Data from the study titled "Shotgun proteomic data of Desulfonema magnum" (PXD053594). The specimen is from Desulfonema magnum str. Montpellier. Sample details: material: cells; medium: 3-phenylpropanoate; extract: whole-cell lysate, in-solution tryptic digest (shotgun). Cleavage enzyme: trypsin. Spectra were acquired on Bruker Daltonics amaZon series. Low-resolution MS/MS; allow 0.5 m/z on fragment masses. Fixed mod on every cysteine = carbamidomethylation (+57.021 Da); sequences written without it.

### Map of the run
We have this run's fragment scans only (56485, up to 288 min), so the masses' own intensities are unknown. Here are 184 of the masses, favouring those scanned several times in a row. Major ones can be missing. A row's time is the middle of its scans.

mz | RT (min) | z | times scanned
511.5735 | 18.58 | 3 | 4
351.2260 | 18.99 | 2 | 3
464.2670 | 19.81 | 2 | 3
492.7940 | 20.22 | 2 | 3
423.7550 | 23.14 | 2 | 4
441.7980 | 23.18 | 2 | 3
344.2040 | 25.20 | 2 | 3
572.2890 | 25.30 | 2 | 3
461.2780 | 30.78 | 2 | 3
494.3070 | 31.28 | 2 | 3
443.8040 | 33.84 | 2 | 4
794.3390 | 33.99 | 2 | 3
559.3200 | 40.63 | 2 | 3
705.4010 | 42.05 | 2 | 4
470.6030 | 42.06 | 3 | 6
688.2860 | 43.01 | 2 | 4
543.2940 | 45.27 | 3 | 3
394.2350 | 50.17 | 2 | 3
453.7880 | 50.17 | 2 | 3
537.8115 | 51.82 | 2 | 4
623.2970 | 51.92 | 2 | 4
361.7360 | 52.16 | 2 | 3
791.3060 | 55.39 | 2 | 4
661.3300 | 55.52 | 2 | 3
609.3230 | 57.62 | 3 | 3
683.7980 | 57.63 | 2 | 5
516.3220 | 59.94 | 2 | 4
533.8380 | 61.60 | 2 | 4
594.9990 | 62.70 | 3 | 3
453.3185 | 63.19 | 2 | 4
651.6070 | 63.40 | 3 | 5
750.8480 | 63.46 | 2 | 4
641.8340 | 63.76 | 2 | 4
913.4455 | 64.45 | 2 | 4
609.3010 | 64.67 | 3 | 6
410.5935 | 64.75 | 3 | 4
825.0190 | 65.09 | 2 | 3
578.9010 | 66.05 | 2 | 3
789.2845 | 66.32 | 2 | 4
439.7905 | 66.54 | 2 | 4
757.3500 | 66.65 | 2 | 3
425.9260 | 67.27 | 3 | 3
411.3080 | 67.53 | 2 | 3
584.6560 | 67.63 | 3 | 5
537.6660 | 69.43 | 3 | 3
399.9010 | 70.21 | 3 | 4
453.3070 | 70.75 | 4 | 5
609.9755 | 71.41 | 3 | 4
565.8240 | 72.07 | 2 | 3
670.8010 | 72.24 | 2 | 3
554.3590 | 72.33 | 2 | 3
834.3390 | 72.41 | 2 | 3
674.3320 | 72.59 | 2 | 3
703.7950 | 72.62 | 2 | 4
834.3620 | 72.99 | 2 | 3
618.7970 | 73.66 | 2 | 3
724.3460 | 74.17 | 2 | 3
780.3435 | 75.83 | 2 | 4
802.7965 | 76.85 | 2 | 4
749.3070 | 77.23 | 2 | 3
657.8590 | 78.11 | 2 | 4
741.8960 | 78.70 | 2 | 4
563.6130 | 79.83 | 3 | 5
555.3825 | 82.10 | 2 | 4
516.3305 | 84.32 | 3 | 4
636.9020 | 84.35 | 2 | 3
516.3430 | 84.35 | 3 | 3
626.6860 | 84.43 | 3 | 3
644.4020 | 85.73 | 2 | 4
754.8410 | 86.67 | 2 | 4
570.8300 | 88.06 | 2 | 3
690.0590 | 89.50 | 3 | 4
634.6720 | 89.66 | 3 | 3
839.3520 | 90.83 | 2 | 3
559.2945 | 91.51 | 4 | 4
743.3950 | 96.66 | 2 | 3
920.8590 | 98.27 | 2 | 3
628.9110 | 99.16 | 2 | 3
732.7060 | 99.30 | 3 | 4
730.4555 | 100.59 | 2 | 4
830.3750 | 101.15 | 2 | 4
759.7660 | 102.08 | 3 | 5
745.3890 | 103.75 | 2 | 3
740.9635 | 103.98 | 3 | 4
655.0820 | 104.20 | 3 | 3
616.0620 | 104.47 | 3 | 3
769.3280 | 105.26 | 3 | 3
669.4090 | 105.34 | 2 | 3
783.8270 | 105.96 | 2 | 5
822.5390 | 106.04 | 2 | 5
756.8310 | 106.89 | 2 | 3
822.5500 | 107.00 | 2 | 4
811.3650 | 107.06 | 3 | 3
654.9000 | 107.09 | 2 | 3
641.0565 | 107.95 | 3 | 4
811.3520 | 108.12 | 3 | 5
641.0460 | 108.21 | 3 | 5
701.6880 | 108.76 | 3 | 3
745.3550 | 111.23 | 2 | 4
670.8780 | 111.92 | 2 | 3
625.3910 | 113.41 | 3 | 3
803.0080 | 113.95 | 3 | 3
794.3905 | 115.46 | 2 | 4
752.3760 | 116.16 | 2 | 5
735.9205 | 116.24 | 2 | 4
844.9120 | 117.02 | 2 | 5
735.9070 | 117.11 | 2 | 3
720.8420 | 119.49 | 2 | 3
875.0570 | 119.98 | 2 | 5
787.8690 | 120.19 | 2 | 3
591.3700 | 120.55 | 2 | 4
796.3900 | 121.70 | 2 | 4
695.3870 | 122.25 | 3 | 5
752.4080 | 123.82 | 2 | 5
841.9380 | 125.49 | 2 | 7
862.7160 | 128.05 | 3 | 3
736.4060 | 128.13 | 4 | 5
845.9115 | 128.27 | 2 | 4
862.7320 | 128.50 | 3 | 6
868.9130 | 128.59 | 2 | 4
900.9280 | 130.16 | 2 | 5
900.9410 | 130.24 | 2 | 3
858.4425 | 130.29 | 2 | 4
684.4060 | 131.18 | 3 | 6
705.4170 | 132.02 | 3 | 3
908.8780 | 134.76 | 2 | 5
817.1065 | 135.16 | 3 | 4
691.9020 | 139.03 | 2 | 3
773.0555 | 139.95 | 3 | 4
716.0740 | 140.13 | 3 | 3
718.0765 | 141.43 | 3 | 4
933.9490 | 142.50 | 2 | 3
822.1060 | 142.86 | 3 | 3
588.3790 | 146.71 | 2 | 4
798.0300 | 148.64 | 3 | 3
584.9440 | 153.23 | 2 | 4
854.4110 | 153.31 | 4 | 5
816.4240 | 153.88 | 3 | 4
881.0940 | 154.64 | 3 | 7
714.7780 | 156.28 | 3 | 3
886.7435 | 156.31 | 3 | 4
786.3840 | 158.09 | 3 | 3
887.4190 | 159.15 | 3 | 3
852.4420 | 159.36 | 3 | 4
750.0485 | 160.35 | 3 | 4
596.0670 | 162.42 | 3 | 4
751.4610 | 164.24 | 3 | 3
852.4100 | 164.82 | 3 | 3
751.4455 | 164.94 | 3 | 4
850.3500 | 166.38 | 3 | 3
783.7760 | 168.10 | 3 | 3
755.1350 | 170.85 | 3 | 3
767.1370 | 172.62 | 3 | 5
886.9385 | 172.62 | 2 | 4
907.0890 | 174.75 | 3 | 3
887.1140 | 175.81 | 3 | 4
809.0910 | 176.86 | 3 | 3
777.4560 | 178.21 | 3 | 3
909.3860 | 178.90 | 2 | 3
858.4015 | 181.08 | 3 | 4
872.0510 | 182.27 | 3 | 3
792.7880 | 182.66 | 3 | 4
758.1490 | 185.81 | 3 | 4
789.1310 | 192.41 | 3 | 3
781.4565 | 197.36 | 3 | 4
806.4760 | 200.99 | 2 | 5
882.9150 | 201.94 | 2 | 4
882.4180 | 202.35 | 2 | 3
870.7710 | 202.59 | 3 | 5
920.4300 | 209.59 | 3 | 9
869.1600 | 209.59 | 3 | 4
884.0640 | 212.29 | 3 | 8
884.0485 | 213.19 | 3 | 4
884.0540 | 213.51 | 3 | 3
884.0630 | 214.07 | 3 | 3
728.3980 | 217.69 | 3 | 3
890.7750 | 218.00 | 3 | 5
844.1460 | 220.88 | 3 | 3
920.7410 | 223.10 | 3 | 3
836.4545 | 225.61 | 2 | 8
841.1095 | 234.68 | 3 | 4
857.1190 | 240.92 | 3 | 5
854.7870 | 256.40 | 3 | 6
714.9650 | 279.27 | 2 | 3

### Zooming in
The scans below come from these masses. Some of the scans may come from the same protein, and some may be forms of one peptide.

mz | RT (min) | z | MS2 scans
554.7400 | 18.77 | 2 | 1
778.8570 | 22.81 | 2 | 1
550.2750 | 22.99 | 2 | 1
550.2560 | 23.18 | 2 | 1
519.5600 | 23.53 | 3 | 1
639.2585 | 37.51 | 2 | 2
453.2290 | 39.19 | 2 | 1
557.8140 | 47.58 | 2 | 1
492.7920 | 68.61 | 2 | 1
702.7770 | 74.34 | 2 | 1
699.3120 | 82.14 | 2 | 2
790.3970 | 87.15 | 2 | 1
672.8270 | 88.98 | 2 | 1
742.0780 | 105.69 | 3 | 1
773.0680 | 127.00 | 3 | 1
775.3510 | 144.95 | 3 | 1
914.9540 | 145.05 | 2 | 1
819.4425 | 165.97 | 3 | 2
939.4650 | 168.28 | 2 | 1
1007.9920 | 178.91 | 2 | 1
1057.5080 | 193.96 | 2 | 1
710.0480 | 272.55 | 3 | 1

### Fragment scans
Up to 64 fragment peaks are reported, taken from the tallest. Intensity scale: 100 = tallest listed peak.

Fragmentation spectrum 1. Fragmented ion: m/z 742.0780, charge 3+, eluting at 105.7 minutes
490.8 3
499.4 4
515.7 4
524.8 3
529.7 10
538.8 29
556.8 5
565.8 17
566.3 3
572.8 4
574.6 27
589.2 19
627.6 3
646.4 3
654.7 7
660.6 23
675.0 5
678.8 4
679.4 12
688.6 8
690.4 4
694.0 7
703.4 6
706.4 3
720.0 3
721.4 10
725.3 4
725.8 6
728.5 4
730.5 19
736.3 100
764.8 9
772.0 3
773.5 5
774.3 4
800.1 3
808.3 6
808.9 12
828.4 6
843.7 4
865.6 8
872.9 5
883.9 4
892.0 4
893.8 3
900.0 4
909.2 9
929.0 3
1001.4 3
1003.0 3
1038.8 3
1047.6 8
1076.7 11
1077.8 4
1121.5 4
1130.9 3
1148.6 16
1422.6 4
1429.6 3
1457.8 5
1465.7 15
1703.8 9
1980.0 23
Rank 1: SGTPVQGHIGLTPQTASALGGFK
Confidence: fairly high, 90%
Competing matches: none in contention
Protein: 3-methyl-2-oxobutanoate hydroxymethyltransferase (panB, A0A975BMZ6)
Peak assignments: y7 = 679.4 | y11 = 1076.7 | y11^2 = 538.8 | y18^2 = 892.0 | y20^3 +PV = 660.6 | b11 = 1047.6 | b12 +T = 1148.6 | b16^2 = 773.5 | b18 +SA = 1703.8 | b19^2 +L = 909.2 | b12-H2O^2 = 565.8 | b15-NH3 = 1457.8 | b19-H2O^2 = 900.0 | y12^2 or y18-H2O^3 = 589.2 | b16-H2O^2 or b16-NH3^2 = 764.8 | prec-H2O^3 = 736.3 | y11 M+1 = 1077.8

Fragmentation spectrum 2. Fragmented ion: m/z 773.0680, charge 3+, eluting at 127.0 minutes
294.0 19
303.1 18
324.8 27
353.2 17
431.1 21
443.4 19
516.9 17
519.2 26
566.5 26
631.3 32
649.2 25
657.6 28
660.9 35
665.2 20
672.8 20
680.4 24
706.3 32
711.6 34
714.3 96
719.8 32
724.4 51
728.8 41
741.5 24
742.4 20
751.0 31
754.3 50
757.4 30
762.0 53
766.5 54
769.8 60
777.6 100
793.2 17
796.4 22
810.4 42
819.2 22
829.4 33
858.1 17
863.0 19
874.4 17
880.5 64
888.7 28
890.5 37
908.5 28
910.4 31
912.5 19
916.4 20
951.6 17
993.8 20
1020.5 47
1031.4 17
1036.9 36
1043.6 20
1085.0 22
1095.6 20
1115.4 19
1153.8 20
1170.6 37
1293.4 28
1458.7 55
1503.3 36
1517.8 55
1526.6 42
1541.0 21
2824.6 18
Rank 1: KQLPVEDPYEDLIPPVIHSK
Confidence: fairly high, 90%
Competing matches: none in contention
Protein: Quinone interacting membrane bound oxidoreductase, subunit B (qmoB, A0A975BTP3)
Peak assignments: y6 = 680.4 | y7 +P = 777.6 | y8 +I = 890.5 | y12^2 = 706.3 | y13^2 +P = 754.3 | y18^2 = 1031.4 | b5 = 566.5 | b7 +ED = 810.4 | b11^2 = 657.6 | b12^2 +L = 714.3 | b13 +I = 1541.0 | b14^2 +P = 819.2 | b19^3 = 724.4 | b13-H2O^2 = 762.0 | b16-H2O^2 = 908.5 | b3-NH3 or y3-H2O = 353.2 | b11-NH3^2 or b11-H2O^2 = 649.2

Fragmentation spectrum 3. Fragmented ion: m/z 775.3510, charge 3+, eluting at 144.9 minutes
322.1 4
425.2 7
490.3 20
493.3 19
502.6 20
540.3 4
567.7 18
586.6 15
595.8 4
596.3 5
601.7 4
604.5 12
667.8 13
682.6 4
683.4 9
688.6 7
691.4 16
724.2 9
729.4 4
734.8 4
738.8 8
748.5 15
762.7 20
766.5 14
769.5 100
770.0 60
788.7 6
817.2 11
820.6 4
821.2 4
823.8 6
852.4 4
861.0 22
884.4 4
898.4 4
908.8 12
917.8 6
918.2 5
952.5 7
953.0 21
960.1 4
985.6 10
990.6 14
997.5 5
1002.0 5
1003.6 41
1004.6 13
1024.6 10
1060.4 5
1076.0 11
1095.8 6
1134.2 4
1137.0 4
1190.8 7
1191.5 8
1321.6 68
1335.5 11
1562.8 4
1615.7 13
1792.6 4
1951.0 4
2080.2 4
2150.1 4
Rank 1: FLCPCAGAISLMPGTGSNPAFR
Confidence: high, 99%
Competing matches: none in contention
Protein: Formate-tetrahydrofolate ligase (fhs, A0A975BTN9)
Peak assignments: y2 +FR = 322.1 | y4 +PA = 490.3 | y5 +N = 604.5 | y6 +S = 691.4 | y7 +G = 748.5 | y8^2 +T = 425.2 | y10 +PG = 1003.6 | y10^2 = 502.6 | y11^2 +M = 567.7 | y13^2 +SL = 667.8 | y14^2 +I = 724.2 | y19^2 = 952.5 | b9 = 990.6 | b11 +SL = 1190.8 | b11^2 = 595.8 | b12 +M = 1321.6 | b17^2 = 861.0 | b18^2 +N = 918.2 | b20^2 +PA = 1002.0 | b21 +F = 2150.1 | y10-H2O = 985.6 | b14-H2O^2 = 729.4 | prec-H2O^3 = 769.5 | y10 M+1 = 1004.6

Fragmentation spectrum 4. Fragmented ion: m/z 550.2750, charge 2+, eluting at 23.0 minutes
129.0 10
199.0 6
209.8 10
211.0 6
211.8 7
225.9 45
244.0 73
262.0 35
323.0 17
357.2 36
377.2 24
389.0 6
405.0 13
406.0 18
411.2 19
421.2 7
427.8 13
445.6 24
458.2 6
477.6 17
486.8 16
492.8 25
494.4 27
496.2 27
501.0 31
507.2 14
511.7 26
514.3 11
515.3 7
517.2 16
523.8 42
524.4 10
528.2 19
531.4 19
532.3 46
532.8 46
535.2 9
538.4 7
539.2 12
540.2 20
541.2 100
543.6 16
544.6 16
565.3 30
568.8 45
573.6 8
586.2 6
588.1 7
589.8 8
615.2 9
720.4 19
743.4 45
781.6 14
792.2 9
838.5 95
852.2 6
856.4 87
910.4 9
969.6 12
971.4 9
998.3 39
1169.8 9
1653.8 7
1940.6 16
Rank 1: TCGSEAHLPK
Confidence: high, 99%
Competing matches: none in contention
Protein: DUF1844 (dnm_078590, A0A975GS82)
Peak assignments: y3 +LPK = 357.2 | y4 +H = 494.4 | y5 +A = 565.3 | y7 +SE = 781.6 | y8 +G = 838.5 | y9 +C = 998.3 | b2 +TC = 262.0 | b4 +GS = 406.0 | b5 +E = 535.2 | b7 +AH = 743.4 | b8 +L = 856.4 | y1-H2O = 129.0 | b4-NH3 = 389.0 | b5-H2O = 517.2 | b6-H2O = 588.1 | a5 = 507.2 | y2 or b2-H2O = 244.0 | prec-H2O^2 = 541.2

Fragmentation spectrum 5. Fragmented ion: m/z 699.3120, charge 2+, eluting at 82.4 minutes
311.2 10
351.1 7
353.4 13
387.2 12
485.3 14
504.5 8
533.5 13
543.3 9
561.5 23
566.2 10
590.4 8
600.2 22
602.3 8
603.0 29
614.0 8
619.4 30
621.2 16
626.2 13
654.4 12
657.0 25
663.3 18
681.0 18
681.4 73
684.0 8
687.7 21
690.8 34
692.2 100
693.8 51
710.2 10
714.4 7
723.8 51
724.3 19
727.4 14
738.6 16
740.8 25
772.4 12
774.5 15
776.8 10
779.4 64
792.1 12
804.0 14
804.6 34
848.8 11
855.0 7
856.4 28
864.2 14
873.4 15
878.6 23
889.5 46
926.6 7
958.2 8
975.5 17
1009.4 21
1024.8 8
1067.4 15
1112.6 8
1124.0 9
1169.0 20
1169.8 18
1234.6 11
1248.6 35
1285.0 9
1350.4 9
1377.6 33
Rank 1: NCNMVCPEVFK
Confidence: fairly high, 90%
Competing matches: none in contention
Protein: 4Fe-4S ferredoxin iron-sulfur binding domain protein (dnm_083030, A0A975BVN6)
Peak assignments: y6 = 779.4 | y7 +V = 878.6 | y8 +M = 1009.4 | y4-H2O = 504.5 | b10-NH3 = 1234.6 | b5-NH3 or y5-NH3 = 602.3 | b5 or y5 = 619.4

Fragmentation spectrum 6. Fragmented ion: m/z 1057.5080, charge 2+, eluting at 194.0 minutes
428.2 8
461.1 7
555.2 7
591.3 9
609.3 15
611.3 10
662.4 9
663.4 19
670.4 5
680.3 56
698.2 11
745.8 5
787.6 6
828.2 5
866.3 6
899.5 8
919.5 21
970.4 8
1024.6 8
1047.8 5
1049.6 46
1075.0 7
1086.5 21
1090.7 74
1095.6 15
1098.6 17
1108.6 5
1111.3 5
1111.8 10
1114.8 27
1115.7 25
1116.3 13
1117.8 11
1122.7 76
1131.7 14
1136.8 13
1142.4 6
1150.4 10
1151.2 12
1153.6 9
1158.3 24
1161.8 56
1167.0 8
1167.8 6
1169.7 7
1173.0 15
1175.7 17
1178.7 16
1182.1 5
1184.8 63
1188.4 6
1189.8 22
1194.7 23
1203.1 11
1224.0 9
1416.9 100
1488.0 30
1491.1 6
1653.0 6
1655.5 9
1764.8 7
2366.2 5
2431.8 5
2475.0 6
Rank 1: TGSAFYAPASAAVEMAESILK
Confidence: fairly high, 90%
Competing matches: none in contention
Protein: Malate dehydrogenase (mdh1, A0A975BMF4)
Peak assignments: y10 = 1090.7 | y11 +A = 1161.8 | y14 +PAS = 1416.9 | y15 +A = 1488.0 | y17^2 +FY = 899.5 | b11 = 1024.6 | b12 +A = 1095.6 | b13 +V = 1194.7 | b6-H2O = 609.3 | b7-H2O = 680.3 | a7 = 670.4

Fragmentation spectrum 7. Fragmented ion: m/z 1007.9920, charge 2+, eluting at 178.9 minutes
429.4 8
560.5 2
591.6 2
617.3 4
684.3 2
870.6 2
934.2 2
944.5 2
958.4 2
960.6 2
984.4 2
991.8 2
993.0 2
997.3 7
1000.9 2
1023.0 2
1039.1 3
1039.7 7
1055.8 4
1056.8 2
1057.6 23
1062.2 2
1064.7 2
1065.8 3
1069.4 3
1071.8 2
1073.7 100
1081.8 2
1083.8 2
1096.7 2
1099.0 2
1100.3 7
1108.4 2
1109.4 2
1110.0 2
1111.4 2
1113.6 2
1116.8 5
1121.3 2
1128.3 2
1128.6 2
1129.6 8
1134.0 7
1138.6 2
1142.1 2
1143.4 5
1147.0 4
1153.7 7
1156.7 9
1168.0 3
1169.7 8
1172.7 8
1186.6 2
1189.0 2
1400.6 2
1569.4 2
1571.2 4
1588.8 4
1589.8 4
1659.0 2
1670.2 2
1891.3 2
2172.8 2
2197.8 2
Rank 1: ELCDVVLIDIVEGMPQGK
Confidence: low, 55%
Competing matches: none in contention
Protein: Malate dehydrogenase (mdh1, A0A975BMF4), if the peptide is right
Peak assignments: y4 = 429.4 | y10 = 1073.7 | b9 = 1057.6 | y11-NH3 = 1169.7 | b9-H2O = 1039.7 | b10-NH3 = 1153.7

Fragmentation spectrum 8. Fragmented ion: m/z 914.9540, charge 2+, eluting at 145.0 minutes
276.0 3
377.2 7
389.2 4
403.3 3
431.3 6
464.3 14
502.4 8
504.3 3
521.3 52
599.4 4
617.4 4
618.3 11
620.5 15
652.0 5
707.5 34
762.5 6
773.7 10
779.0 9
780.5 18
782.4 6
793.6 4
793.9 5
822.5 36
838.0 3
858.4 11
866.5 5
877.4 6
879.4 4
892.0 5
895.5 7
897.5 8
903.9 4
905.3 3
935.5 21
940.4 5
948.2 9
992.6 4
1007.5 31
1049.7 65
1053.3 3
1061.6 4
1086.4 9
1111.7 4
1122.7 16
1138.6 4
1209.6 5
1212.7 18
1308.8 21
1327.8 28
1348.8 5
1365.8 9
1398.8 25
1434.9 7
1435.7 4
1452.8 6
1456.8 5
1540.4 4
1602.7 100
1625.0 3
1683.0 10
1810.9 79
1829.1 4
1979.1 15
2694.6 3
Rank 1: IIGFADYNIDSVGSMVK
Confidence: high, 99%
Competing matches: none in contention
Protein: Quinone interacting membrane bound oxidoreductase, subunit B (qmoB, A0A975BTP3)
Peak assignments: y3 +MVK = 377.2 | y4 +S = 464.3 | y5 +G = 521.3 | y6 +V = 620.5 | y7 +S = 707.5 | y8 +D = 822.5 | y9 +I = 935.5 | y10 +N = 1049.7 | y11 +Y = 1212.7 | y12 +D = 1327.8 | y13 +A = 1398.8 | y14^2 +F = 773.7 | y15 +G = 1602.7 | y16^2 +I = 858.4 | b4 = 431.3 | b5 +A = 502.4 | b6 +D = 617.4 | b7 +Y = 780.5 | b9 +NI = 1007.5 | b10 +D = 1122.7 | b11 +S = 1209.6 | b12 +V = 1308.8 | b13 +G = 1365.8 | b14 +S = 1452.8 | b16 +MV = 1683.0 | y5-NH3 = 504.3 | b6-H2O = 599.4 | b7-H2O = 762.5 | b8-NH3 = 877.4 | b13-NH3 = 1348.8 | b14-H2O = 1434.9 | a8 = 866.5 | b14-H2O M+1 = 1435.7

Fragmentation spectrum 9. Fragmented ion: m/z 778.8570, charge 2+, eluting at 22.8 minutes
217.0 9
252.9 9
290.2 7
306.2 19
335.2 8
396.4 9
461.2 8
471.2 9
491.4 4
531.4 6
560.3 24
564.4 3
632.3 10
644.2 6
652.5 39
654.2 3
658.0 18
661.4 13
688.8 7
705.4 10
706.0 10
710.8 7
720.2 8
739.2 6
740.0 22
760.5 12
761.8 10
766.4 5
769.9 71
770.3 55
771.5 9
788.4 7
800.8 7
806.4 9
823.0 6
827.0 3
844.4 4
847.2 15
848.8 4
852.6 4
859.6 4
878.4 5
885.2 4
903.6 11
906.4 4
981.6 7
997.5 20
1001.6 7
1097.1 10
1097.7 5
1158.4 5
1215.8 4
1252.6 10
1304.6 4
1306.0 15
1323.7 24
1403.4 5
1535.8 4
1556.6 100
Rank 1: HDAHVTGANGYEASK
Confidence: high, 99%
Competing matches: none in contention
Protein: Malate dehydrogenase (mdh1, A0A975BMF4)
Peak assignments: y10 = 997.5 | y13 +AHV = 1304.6 | b4 = 461.2 | b5 +V = 560.3 | b6 +T = 661.4 | b9 +GAN = 903.6 | b12 +GYE = 1252.6 | b13 +A = 1323.7 | b14^2 +S = 706.0 | y9-H2O = 878.4 | b3-H2O = 306.2 | prec-H2O^2 = 769.9

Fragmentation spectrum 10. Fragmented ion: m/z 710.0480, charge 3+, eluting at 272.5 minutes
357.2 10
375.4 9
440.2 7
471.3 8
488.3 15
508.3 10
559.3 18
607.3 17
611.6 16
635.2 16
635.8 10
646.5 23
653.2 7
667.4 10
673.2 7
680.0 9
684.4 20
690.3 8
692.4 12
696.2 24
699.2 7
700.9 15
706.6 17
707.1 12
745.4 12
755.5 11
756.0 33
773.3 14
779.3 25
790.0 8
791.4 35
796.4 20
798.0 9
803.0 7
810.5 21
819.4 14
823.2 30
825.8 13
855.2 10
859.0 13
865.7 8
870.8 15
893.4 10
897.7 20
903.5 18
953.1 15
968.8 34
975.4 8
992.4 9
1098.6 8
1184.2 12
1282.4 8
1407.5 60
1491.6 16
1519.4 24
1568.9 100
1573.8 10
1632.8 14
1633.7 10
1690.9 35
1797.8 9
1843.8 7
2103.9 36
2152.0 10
Rank 1: unknown

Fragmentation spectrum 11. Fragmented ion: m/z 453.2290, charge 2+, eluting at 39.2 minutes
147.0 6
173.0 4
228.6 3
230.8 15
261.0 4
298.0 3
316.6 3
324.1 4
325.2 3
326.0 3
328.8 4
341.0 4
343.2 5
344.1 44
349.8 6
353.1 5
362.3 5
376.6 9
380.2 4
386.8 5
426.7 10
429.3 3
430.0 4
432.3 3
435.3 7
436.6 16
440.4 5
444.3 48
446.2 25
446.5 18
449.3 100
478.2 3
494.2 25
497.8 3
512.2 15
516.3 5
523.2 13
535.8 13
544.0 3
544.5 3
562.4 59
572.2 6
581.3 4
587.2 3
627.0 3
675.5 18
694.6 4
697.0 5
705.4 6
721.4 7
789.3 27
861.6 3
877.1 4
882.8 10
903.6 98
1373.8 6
Rank 1: DDLISTNK
Confidence: fairly high, 95%
Competing matches: none in contention
Protein: Malate dehydrogenase (mdh1, A0A975BMF4)
Peak assignments: y1 +K = 147.0 | y2 +N = 261.0 | y3 +T = 362.3 | y4 +S = 449.3 | y5 +I = 562.4 | y6 +L = 675.5 | b2 +DD = 230.8 | b3 +L = 344.1 | y4-NH3 = 432.3 | a4 = 429.3 | a5 = 516.3 | prec-H2O^2 = 444.3

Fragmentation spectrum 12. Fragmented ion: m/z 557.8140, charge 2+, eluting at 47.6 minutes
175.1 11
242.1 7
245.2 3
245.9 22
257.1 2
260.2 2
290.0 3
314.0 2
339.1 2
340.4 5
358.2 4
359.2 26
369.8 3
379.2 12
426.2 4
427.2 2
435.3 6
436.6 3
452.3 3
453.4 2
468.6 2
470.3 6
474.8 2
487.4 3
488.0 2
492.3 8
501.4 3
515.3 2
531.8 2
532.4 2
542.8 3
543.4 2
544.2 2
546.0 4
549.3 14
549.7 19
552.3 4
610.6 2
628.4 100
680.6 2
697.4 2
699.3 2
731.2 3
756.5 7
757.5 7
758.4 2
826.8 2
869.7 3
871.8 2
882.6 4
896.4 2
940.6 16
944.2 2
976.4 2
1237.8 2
Rank 1: MNLKPLQDR
Confidence: high, 99%
Competing matches: none in contention
Protein: Co-chaperonin GroES (groS, A0A975BW24)
Peak assignments: y1 +R = 175.1 | y2 +D = 290.0 | y5 +PLQ = 628.4 | y6 +K = 756.5 | y6^2 = 379.2 | y7 +L = 869.7 | y7^2 = 435.3 | y8^2 +N = 492.3 | b2 +MN = 245.9 | b3 +L = 359.2 | b4 +K = 487.4 | b6 +PL = 697.4 | b8 +QD = 940.6 | b4-NH3 = 470.3 | prec-NH3^2 = 549.7

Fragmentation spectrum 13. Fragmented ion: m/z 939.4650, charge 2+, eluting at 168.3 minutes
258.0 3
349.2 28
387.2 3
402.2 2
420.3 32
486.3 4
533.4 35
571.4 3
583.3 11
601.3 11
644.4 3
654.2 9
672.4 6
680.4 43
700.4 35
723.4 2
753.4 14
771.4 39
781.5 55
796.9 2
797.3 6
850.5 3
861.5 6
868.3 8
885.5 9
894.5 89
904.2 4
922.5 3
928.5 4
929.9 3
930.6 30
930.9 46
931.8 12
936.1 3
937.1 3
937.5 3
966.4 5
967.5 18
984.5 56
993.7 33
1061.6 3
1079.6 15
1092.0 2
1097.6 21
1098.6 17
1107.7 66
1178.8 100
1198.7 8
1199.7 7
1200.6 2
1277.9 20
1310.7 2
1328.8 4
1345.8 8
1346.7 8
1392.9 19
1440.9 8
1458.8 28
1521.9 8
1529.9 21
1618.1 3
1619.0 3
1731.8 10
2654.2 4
Rank 1: VGEAEDVANVITFLASDK
Confidence: high, 99%
Competing matches: none in contention
Protein: Beta-ketoacyl-ACP reductase (dnm_055550, A0A975BQT5)
Peak assignments: y3 +SDK = 349.2 | y4 +A = 420.3 | y5 +L = 533.4 | y6 +F = 680.4 | y7 +T = 781.5 | y8 +I = 894.5 | y9 +V = 993.7 | y10 +N = 1107.7 | y11 +A = 1178.8 | y12 +V = 1277.9 | y13 +D = 1392.9 | y14 +E = 1521.9 | y15^2 +A = 797.3 | y16^2 +E = 861.5 | b5 = 486.3 | b6 +D = 601.3 | b7 +V = 700.4 | b8 +A = 771.4 | b9 +N = 885.5 | b10 +V = 984.5 | b11 +I = 1097.6 | b12 +T = 1198.7 | b13 +F = 1345.8 | b14 +L = 1458.8 | b15 +A = 1529.9 | b17 +SD = 1731.8 | y4-H2O = 402.2 | b6-H2O = 583.3 | b8-H2O = 753.4 | b9-NH3 = 868.3 | b10-H2O = 966.4 | b10-NH3 = 967.5 | b11-H2O = 1079.6 | b13-NH3 = 1328.8 | b14-H2O = 1440.9 | a7 = 672.4 | prec-H2O^2 = 930.9 | b11 M+1 = 1098.6 | b12 M+1 = 1199.7 | b13 M+1 = 1346.7

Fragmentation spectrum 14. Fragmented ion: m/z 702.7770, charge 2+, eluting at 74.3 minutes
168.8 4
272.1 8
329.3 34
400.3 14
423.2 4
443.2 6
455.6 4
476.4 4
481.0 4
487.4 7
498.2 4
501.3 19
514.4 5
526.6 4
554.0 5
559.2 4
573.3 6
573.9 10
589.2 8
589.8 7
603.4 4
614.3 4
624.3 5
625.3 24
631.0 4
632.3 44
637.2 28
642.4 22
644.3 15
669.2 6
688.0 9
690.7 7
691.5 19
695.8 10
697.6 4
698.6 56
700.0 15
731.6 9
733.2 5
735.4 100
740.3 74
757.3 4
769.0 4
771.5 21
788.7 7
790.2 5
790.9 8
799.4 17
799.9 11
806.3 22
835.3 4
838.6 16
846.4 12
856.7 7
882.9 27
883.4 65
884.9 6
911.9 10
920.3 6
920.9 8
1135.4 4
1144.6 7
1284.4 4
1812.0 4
Rank 1: no reliable match

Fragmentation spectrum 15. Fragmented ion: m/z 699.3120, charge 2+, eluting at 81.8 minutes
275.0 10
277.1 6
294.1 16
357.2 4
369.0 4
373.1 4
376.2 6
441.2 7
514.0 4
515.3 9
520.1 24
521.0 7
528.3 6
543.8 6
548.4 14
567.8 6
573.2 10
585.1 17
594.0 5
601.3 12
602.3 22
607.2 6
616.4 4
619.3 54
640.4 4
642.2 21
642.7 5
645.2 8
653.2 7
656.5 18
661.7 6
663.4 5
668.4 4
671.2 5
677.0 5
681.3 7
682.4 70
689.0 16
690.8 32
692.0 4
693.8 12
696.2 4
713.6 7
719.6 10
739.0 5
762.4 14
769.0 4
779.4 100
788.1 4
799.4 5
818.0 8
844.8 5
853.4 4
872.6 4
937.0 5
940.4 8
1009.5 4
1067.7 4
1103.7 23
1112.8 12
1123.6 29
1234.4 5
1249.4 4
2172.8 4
Rank 1: NCNMVCPEVFK
Confidence: high, 99%
Competing matches: none in contention
Protein: 4Fe-4S ferredoxin iron-sulfur binding domain protein (dnm_083030, A0A975BVN6)
Peak assignments: y2 +FK = 294.1 | y6 = 779.4 | y8 +MV = 1009.5 | y9 +N = 1123.6 | y10^2 +C = 642.2 | b2 +NC = 275.0 | b4 +NM = 520.1 | y2-NH3 = 277.1 | y3-NH3 = 376.2 | b10-NH3 = 1234.4 | b5-H2O or y5-H2O = 601.3 | b5-NH3 or y5-NH3 = 602.3 | y5 or b5 = 619.3 | y6-NH3 or b6-NH3 = 762.4 | prec-H2O^2 = 690.8 | b4 M+1 = 521.0

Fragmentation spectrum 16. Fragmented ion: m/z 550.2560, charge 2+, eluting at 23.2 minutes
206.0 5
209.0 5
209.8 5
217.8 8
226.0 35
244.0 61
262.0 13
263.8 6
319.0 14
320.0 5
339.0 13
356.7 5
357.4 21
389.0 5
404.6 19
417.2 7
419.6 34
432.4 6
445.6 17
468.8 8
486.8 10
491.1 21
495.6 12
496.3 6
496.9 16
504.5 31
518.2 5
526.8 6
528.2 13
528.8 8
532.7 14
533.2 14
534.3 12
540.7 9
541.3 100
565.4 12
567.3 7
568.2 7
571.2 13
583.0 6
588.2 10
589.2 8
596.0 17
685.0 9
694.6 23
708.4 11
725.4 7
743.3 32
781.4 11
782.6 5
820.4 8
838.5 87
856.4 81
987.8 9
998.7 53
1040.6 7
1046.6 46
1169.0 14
Same precursor as scan 4 and at about the same time. The peaks in common include that scan's b2, b7, b8, y3, y5, y7, y8 and y9.
Rank 1: TCGSEAHLPK
Confidence: high, 99%
Competing matches: none in contention
Protein: DUF1844 (dnm_078590, A0A975GS82)
Peak assignments: y3 +LPK = 357.4 | y5 +AH = 565.4 | y6 +E = 694.6 | y7 +S = 781.4 | y8 +G = 838.5 | y9 +C = 998.7 | b2 +TC = 262.0 | b3 +G = 319.0 | b7 = 743.3 | b8 +L = 856.4 | y8-H2O = 820.4 | b5-NH3 = 518.2 | b6-H2O = 588.2 | b7-H2O = 725.4 | y2 or b2-H2O = 244.0 | prec-H2O^2 = 541.3 | y7 M+1 = 782.6

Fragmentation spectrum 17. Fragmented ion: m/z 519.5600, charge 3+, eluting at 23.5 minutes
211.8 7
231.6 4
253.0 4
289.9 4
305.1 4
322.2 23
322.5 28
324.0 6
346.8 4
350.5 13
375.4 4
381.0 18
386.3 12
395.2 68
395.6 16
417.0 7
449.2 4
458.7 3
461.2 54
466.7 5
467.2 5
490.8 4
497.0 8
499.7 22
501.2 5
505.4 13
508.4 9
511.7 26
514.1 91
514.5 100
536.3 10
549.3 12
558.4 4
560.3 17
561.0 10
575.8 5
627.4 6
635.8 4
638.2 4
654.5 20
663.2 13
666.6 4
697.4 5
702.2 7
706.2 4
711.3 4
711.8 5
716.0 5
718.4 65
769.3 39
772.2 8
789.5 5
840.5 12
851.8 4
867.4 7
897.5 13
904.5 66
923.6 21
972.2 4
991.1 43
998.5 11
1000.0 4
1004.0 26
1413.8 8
Rank 1: HDAHVTGANGYEASK
Confidence: fairly high, 90%
Competing matches: none in contention
Protein: Malate dehydrogenase (mdh1, A0A975BMF4)
Peak assignments: y3 +ASK = 305.1 | y6 +GYE = 654.5 | y10^2 = 499.7 | b2 +HD = 253.0 | b3 +A = 324.0 | b4 +H = 461.2 | b5 +V = 560.3 | b7 +TG = 718.4 | b8 +A = 789.5 | b8^2 = 395.2 | b8-H2O^2 = 386.3

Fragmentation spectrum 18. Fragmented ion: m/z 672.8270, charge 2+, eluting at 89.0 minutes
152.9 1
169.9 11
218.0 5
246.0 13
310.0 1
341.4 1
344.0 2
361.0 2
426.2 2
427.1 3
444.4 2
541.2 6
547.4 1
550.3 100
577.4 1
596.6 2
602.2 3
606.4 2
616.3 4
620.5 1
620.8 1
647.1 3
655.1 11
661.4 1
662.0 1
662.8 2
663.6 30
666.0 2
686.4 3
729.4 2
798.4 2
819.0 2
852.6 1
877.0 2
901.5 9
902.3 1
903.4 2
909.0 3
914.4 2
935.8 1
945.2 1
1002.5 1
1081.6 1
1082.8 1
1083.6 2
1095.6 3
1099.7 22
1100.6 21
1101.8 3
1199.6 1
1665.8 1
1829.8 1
Rank 1: NMPTPEQWVDK
Confidence: high, 99%
Competing matches: none in contention
Protein: Formate-tetrahydrofolate ligase (fhs, A0A975BTN9)
Peak assignments: y4 = 547.4 | y7 +PEQ = 901.5 | y9 +PT = 1099.7 | y9^2 = 550.3 | y10^2 +M = 616.3 | b2 +NM = 246.0 | b4 +PT = 444.4 | b5 +P = 541.2 | b7 +EQ = 798.4 | b9 +WV = 1083.6 | b4-NH3 = 427.1 | a2 = 218.0 | prec-H2O^2 = 663.6 | y7 M+1 = 902.3

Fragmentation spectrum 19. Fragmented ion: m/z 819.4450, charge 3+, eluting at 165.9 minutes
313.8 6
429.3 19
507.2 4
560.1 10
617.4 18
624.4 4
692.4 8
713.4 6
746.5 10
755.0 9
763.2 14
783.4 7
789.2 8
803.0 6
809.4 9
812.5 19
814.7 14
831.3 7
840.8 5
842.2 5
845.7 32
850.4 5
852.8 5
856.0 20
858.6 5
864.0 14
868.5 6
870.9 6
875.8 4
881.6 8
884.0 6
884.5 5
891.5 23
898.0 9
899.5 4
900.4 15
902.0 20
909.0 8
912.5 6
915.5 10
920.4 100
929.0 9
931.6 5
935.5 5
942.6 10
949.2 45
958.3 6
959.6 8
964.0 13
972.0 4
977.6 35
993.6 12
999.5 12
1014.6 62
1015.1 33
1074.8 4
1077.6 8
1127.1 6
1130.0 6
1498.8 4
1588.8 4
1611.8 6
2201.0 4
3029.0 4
Rank 1: LAEKELCDVVLIDIVEGMPQGK
Confidence: fairly high, 90%
Competing matches: none in contention
Protein: Malate dehydrogenase (mdh1, A0A975BMF4)
Peak assignments: y4 = 429.3 | y5 +M = 560.1 | y6 +G = 617.4 | y7 +E = 746.5 | y8 +V = 845.7 | b8 = 959.6 | b12^2 = 692.4 | b13 +D = 1498.8 | b14 +I = 1611.8 | b15^2 +V = 856.0 | b16^2 +E = 920.4 | b17^2 +G = 949.2 | b18^2 +M = 1014.6 | b20^2 +PQ = 1127.1 | b8-NH3 = 942.6 | a8 = 931.6 | y18-H2O^2 or y18-NH3^2 = 999.5

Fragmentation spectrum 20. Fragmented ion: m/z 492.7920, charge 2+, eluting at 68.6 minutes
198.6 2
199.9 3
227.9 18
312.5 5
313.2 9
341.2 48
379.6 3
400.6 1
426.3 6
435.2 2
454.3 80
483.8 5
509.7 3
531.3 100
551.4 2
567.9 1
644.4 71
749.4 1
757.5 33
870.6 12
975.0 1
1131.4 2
Rank 1: GGIIIPDTAK
Confidence: high, 99%
Competing matches: none in contention
Protein: Co-chaperonin GroES (groS, A0A975BW24)
Peak assignments: y5 = 531.3 | y6 +I = 644.4 | y7 +I = 757.5 | y7^2 = 379.6 | y8 +I = 870.6 | b4 = 341.2 | b5 +I = 454.3 | b6 +P = 551.4 | b8-H2O = 749.4 | a4 = 313.2 | a5 = 426.3 | b3 or b5^2 = 227.9 | prec-H2O^2 = 483.8

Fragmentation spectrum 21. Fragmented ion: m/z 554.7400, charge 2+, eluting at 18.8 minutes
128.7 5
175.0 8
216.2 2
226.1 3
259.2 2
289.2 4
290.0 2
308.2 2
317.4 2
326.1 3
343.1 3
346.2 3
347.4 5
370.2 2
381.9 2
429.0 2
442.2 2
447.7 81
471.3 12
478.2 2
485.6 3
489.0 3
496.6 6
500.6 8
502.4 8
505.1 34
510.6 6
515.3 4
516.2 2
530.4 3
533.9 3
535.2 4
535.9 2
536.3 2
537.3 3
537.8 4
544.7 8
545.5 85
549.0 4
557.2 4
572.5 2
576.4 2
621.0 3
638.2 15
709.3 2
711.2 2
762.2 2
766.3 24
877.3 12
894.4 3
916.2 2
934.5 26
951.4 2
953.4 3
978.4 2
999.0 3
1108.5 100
Rank 1: VDKGACMGDR
Confidence: high, 99%
Competing matches: none in contention
Protein: 4Fe-4S ferredoxin iron-sulfur binding domain protein (dnm_083030, A0A975BVN6)
Peak assignments: y1 +R = 175.0 | y4 +MGD = 478.2 | y5 +C = 638.2 | y6 +A = 709.3 | y7 +G = 766.3 | y8 +K = 894.4 | y8^2 = 447.7 | y9^2 +D = 505.1 | b3 +VDK = 343.1 | b5 +GA = 471.3 | b9 = 934.5 | y8-NH3 = 877.3 | b3-NH3 = 326.1 | prec-H2O^2 = 545.5

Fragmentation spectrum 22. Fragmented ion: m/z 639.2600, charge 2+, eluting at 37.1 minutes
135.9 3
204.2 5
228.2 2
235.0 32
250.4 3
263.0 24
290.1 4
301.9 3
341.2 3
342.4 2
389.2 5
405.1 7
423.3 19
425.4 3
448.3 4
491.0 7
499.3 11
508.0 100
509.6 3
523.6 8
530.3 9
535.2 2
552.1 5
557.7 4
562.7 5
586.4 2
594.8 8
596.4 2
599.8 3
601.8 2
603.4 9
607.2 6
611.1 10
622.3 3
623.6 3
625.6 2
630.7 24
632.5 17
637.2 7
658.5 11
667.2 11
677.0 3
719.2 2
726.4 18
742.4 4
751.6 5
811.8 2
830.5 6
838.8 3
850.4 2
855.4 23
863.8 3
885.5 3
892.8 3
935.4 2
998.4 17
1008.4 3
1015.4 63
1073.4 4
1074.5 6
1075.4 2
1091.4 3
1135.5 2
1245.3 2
Rank 1: YVCEDYEDGK
Confidence: high, 99%
Competing matches: none in contention
Protein: Quinone interacting membrane bound oxidoreductase, subunit B (qmoB, A0A975BTP3)
Peak assignments: y2 +GK = 204.2 | y4 +ED = 448.3 | y6 +DY = 726.4 | y7 +E = 855.4 | y8 +C = 1015.4 | y8^2 = 508.0 | b3 +YVC = 423.3 | b5 +ED = 667.2 | b8 +YED = 1074.5 | y8-NH3 = 998.4 | y8-H2O^2 = 499.3 | b8 M+1 = 1075.4

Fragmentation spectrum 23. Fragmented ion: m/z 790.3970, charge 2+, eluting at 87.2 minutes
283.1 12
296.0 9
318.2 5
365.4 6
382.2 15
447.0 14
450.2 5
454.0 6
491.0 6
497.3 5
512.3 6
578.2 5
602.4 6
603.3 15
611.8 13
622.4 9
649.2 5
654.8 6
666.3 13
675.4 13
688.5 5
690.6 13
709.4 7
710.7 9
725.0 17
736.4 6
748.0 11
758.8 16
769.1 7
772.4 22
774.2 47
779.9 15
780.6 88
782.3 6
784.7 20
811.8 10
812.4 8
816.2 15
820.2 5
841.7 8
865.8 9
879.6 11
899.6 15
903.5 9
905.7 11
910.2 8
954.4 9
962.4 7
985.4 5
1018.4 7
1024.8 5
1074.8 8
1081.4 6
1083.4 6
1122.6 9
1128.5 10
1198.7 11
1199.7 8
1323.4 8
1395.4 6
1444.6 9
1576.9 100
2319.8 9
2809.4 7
Rank 1: VPGQPVVEVPMGSQR
Confidence: medium, 80%
Competing matches: none in contention
Protein: TerD domain-containing protein (dnm_009020, A0A975GKM6), if the peptide is right
Peak assignments: y4 = 447.0 | y6 +PM = 675.4 | y7 +V = 774.2 | y8 +E = 903.5 | y11 +PVV = 1198.7 | b4 = 382.2 | b9 = 905.7 | y10-H2O = 1083.4 | y12-H2O^2 = 654.8 | b4-NH3 = 365.4 | y11 M+1 = 1199.7

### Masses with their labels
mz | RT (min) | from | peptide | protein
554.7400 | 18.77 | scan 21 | VDKGACMGDR | 4Fe-4S ferredoxin iron-sulfur binding domain protein (A0A975BVN6)
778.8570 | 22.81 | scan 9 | HDAHVTGANGYEASK | mdh1
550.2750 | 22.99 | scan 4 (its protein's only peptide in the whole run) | TCGSEAHLPK | DUF1844 (A0A975GS82) (rests on one peptide)
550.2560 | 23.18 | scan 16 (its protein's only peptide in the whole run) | TCGSEAHLPK | DUF1844 (A0A975GS82) (rests on one peptide)
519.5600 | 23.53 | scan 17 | HDAHVTGANGYEASK | mdh1
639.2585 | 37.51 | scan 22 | YVCEDYEDGK | qmoB
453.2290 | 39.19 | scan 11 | DDLISTNK | mdh1
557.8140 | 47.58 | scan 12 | MNLKPLQDR | groS
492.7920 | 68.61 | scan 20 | GGIIIPDTAK | groS
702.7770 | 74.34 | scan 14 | unknown | -
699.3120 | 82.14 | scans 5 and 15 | NCNMVCPEVFK | 4Fe-4S ferredoxin iron-sulfur binding domain protein (A0A975BVN6)
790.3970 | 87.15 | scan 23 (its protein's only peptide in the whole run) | VPGQPVVEVPMGSQR (uncertain) | TerD domain-containing protein (A0A975GKM6), if the peptide is right (rests on one peptide)
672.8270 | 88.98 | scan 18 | NMPTPEQWVDK | fhs
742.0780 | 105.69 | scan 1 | SGTPVQGHIGLTPQTASALGGFK | panB
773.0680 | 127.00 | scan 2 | KQLPVEDPYEDLIPPVIHSK | qmoB
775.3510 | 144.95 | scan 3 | FLCPCAGAISLMPGTGSNPAFR | fhs
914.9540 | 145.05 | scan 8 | IIGFADYNIDSVGSMVK | qmoB
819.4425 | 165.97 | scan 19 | LAEKELCDVVLIDIVEGMPQGK | mdh1
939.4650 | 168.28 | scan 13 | VGEAEDVANVITFLASDK | Beta-ketoacyl-ACP reductase (A0A975BQT5)
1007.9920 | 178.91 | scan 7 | ELCDVVLIDIVEGMPQGK (uncertain) | mdh1, if the peptide is right
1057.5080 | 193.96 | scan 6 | TGSAFYAPASAAVEMAESILK | mdh1
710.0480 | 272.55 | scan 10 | unknown | -

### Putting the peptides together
- Scans 2, 8 and 22: 3 peptides of Quinone interacting membrane bound oxidoreductase, subunit B (qmoB, A0A975BTP3). These scans cover residues 191-210, 388-397 and 613-629 of its 778 residues.
- Scans 3 and 18: 2 peptides of Formate-tetrahydrofolate ligase (fhs, A0A975BTN9). These scans cover residues 20-30 and 551-572 of its 587 residues.
- Scans 5, 15 and 21: 2 peptides of 4Fe-4S ferredoxin iron-sulfur binding domain protein (dnm_083030, A0A975BVN6). These scans cover residues 5-25 of its 64 residues.
- Scans 6, 9, 11, 17 and 19: 4 peptides of Malate dehydrogenase (mdh1, A0A975BMF4). These scans cover residues 21-42, 55-69, 89-96 and 222-242 of its 310 residues. Scan 7 may belong here too.
- Scans 12 and 20: 2 peptides of Co-chaperonin GroES (groS, A0A975BW24). These scans cover residues 1-9 and 23-32 of its 95 residues.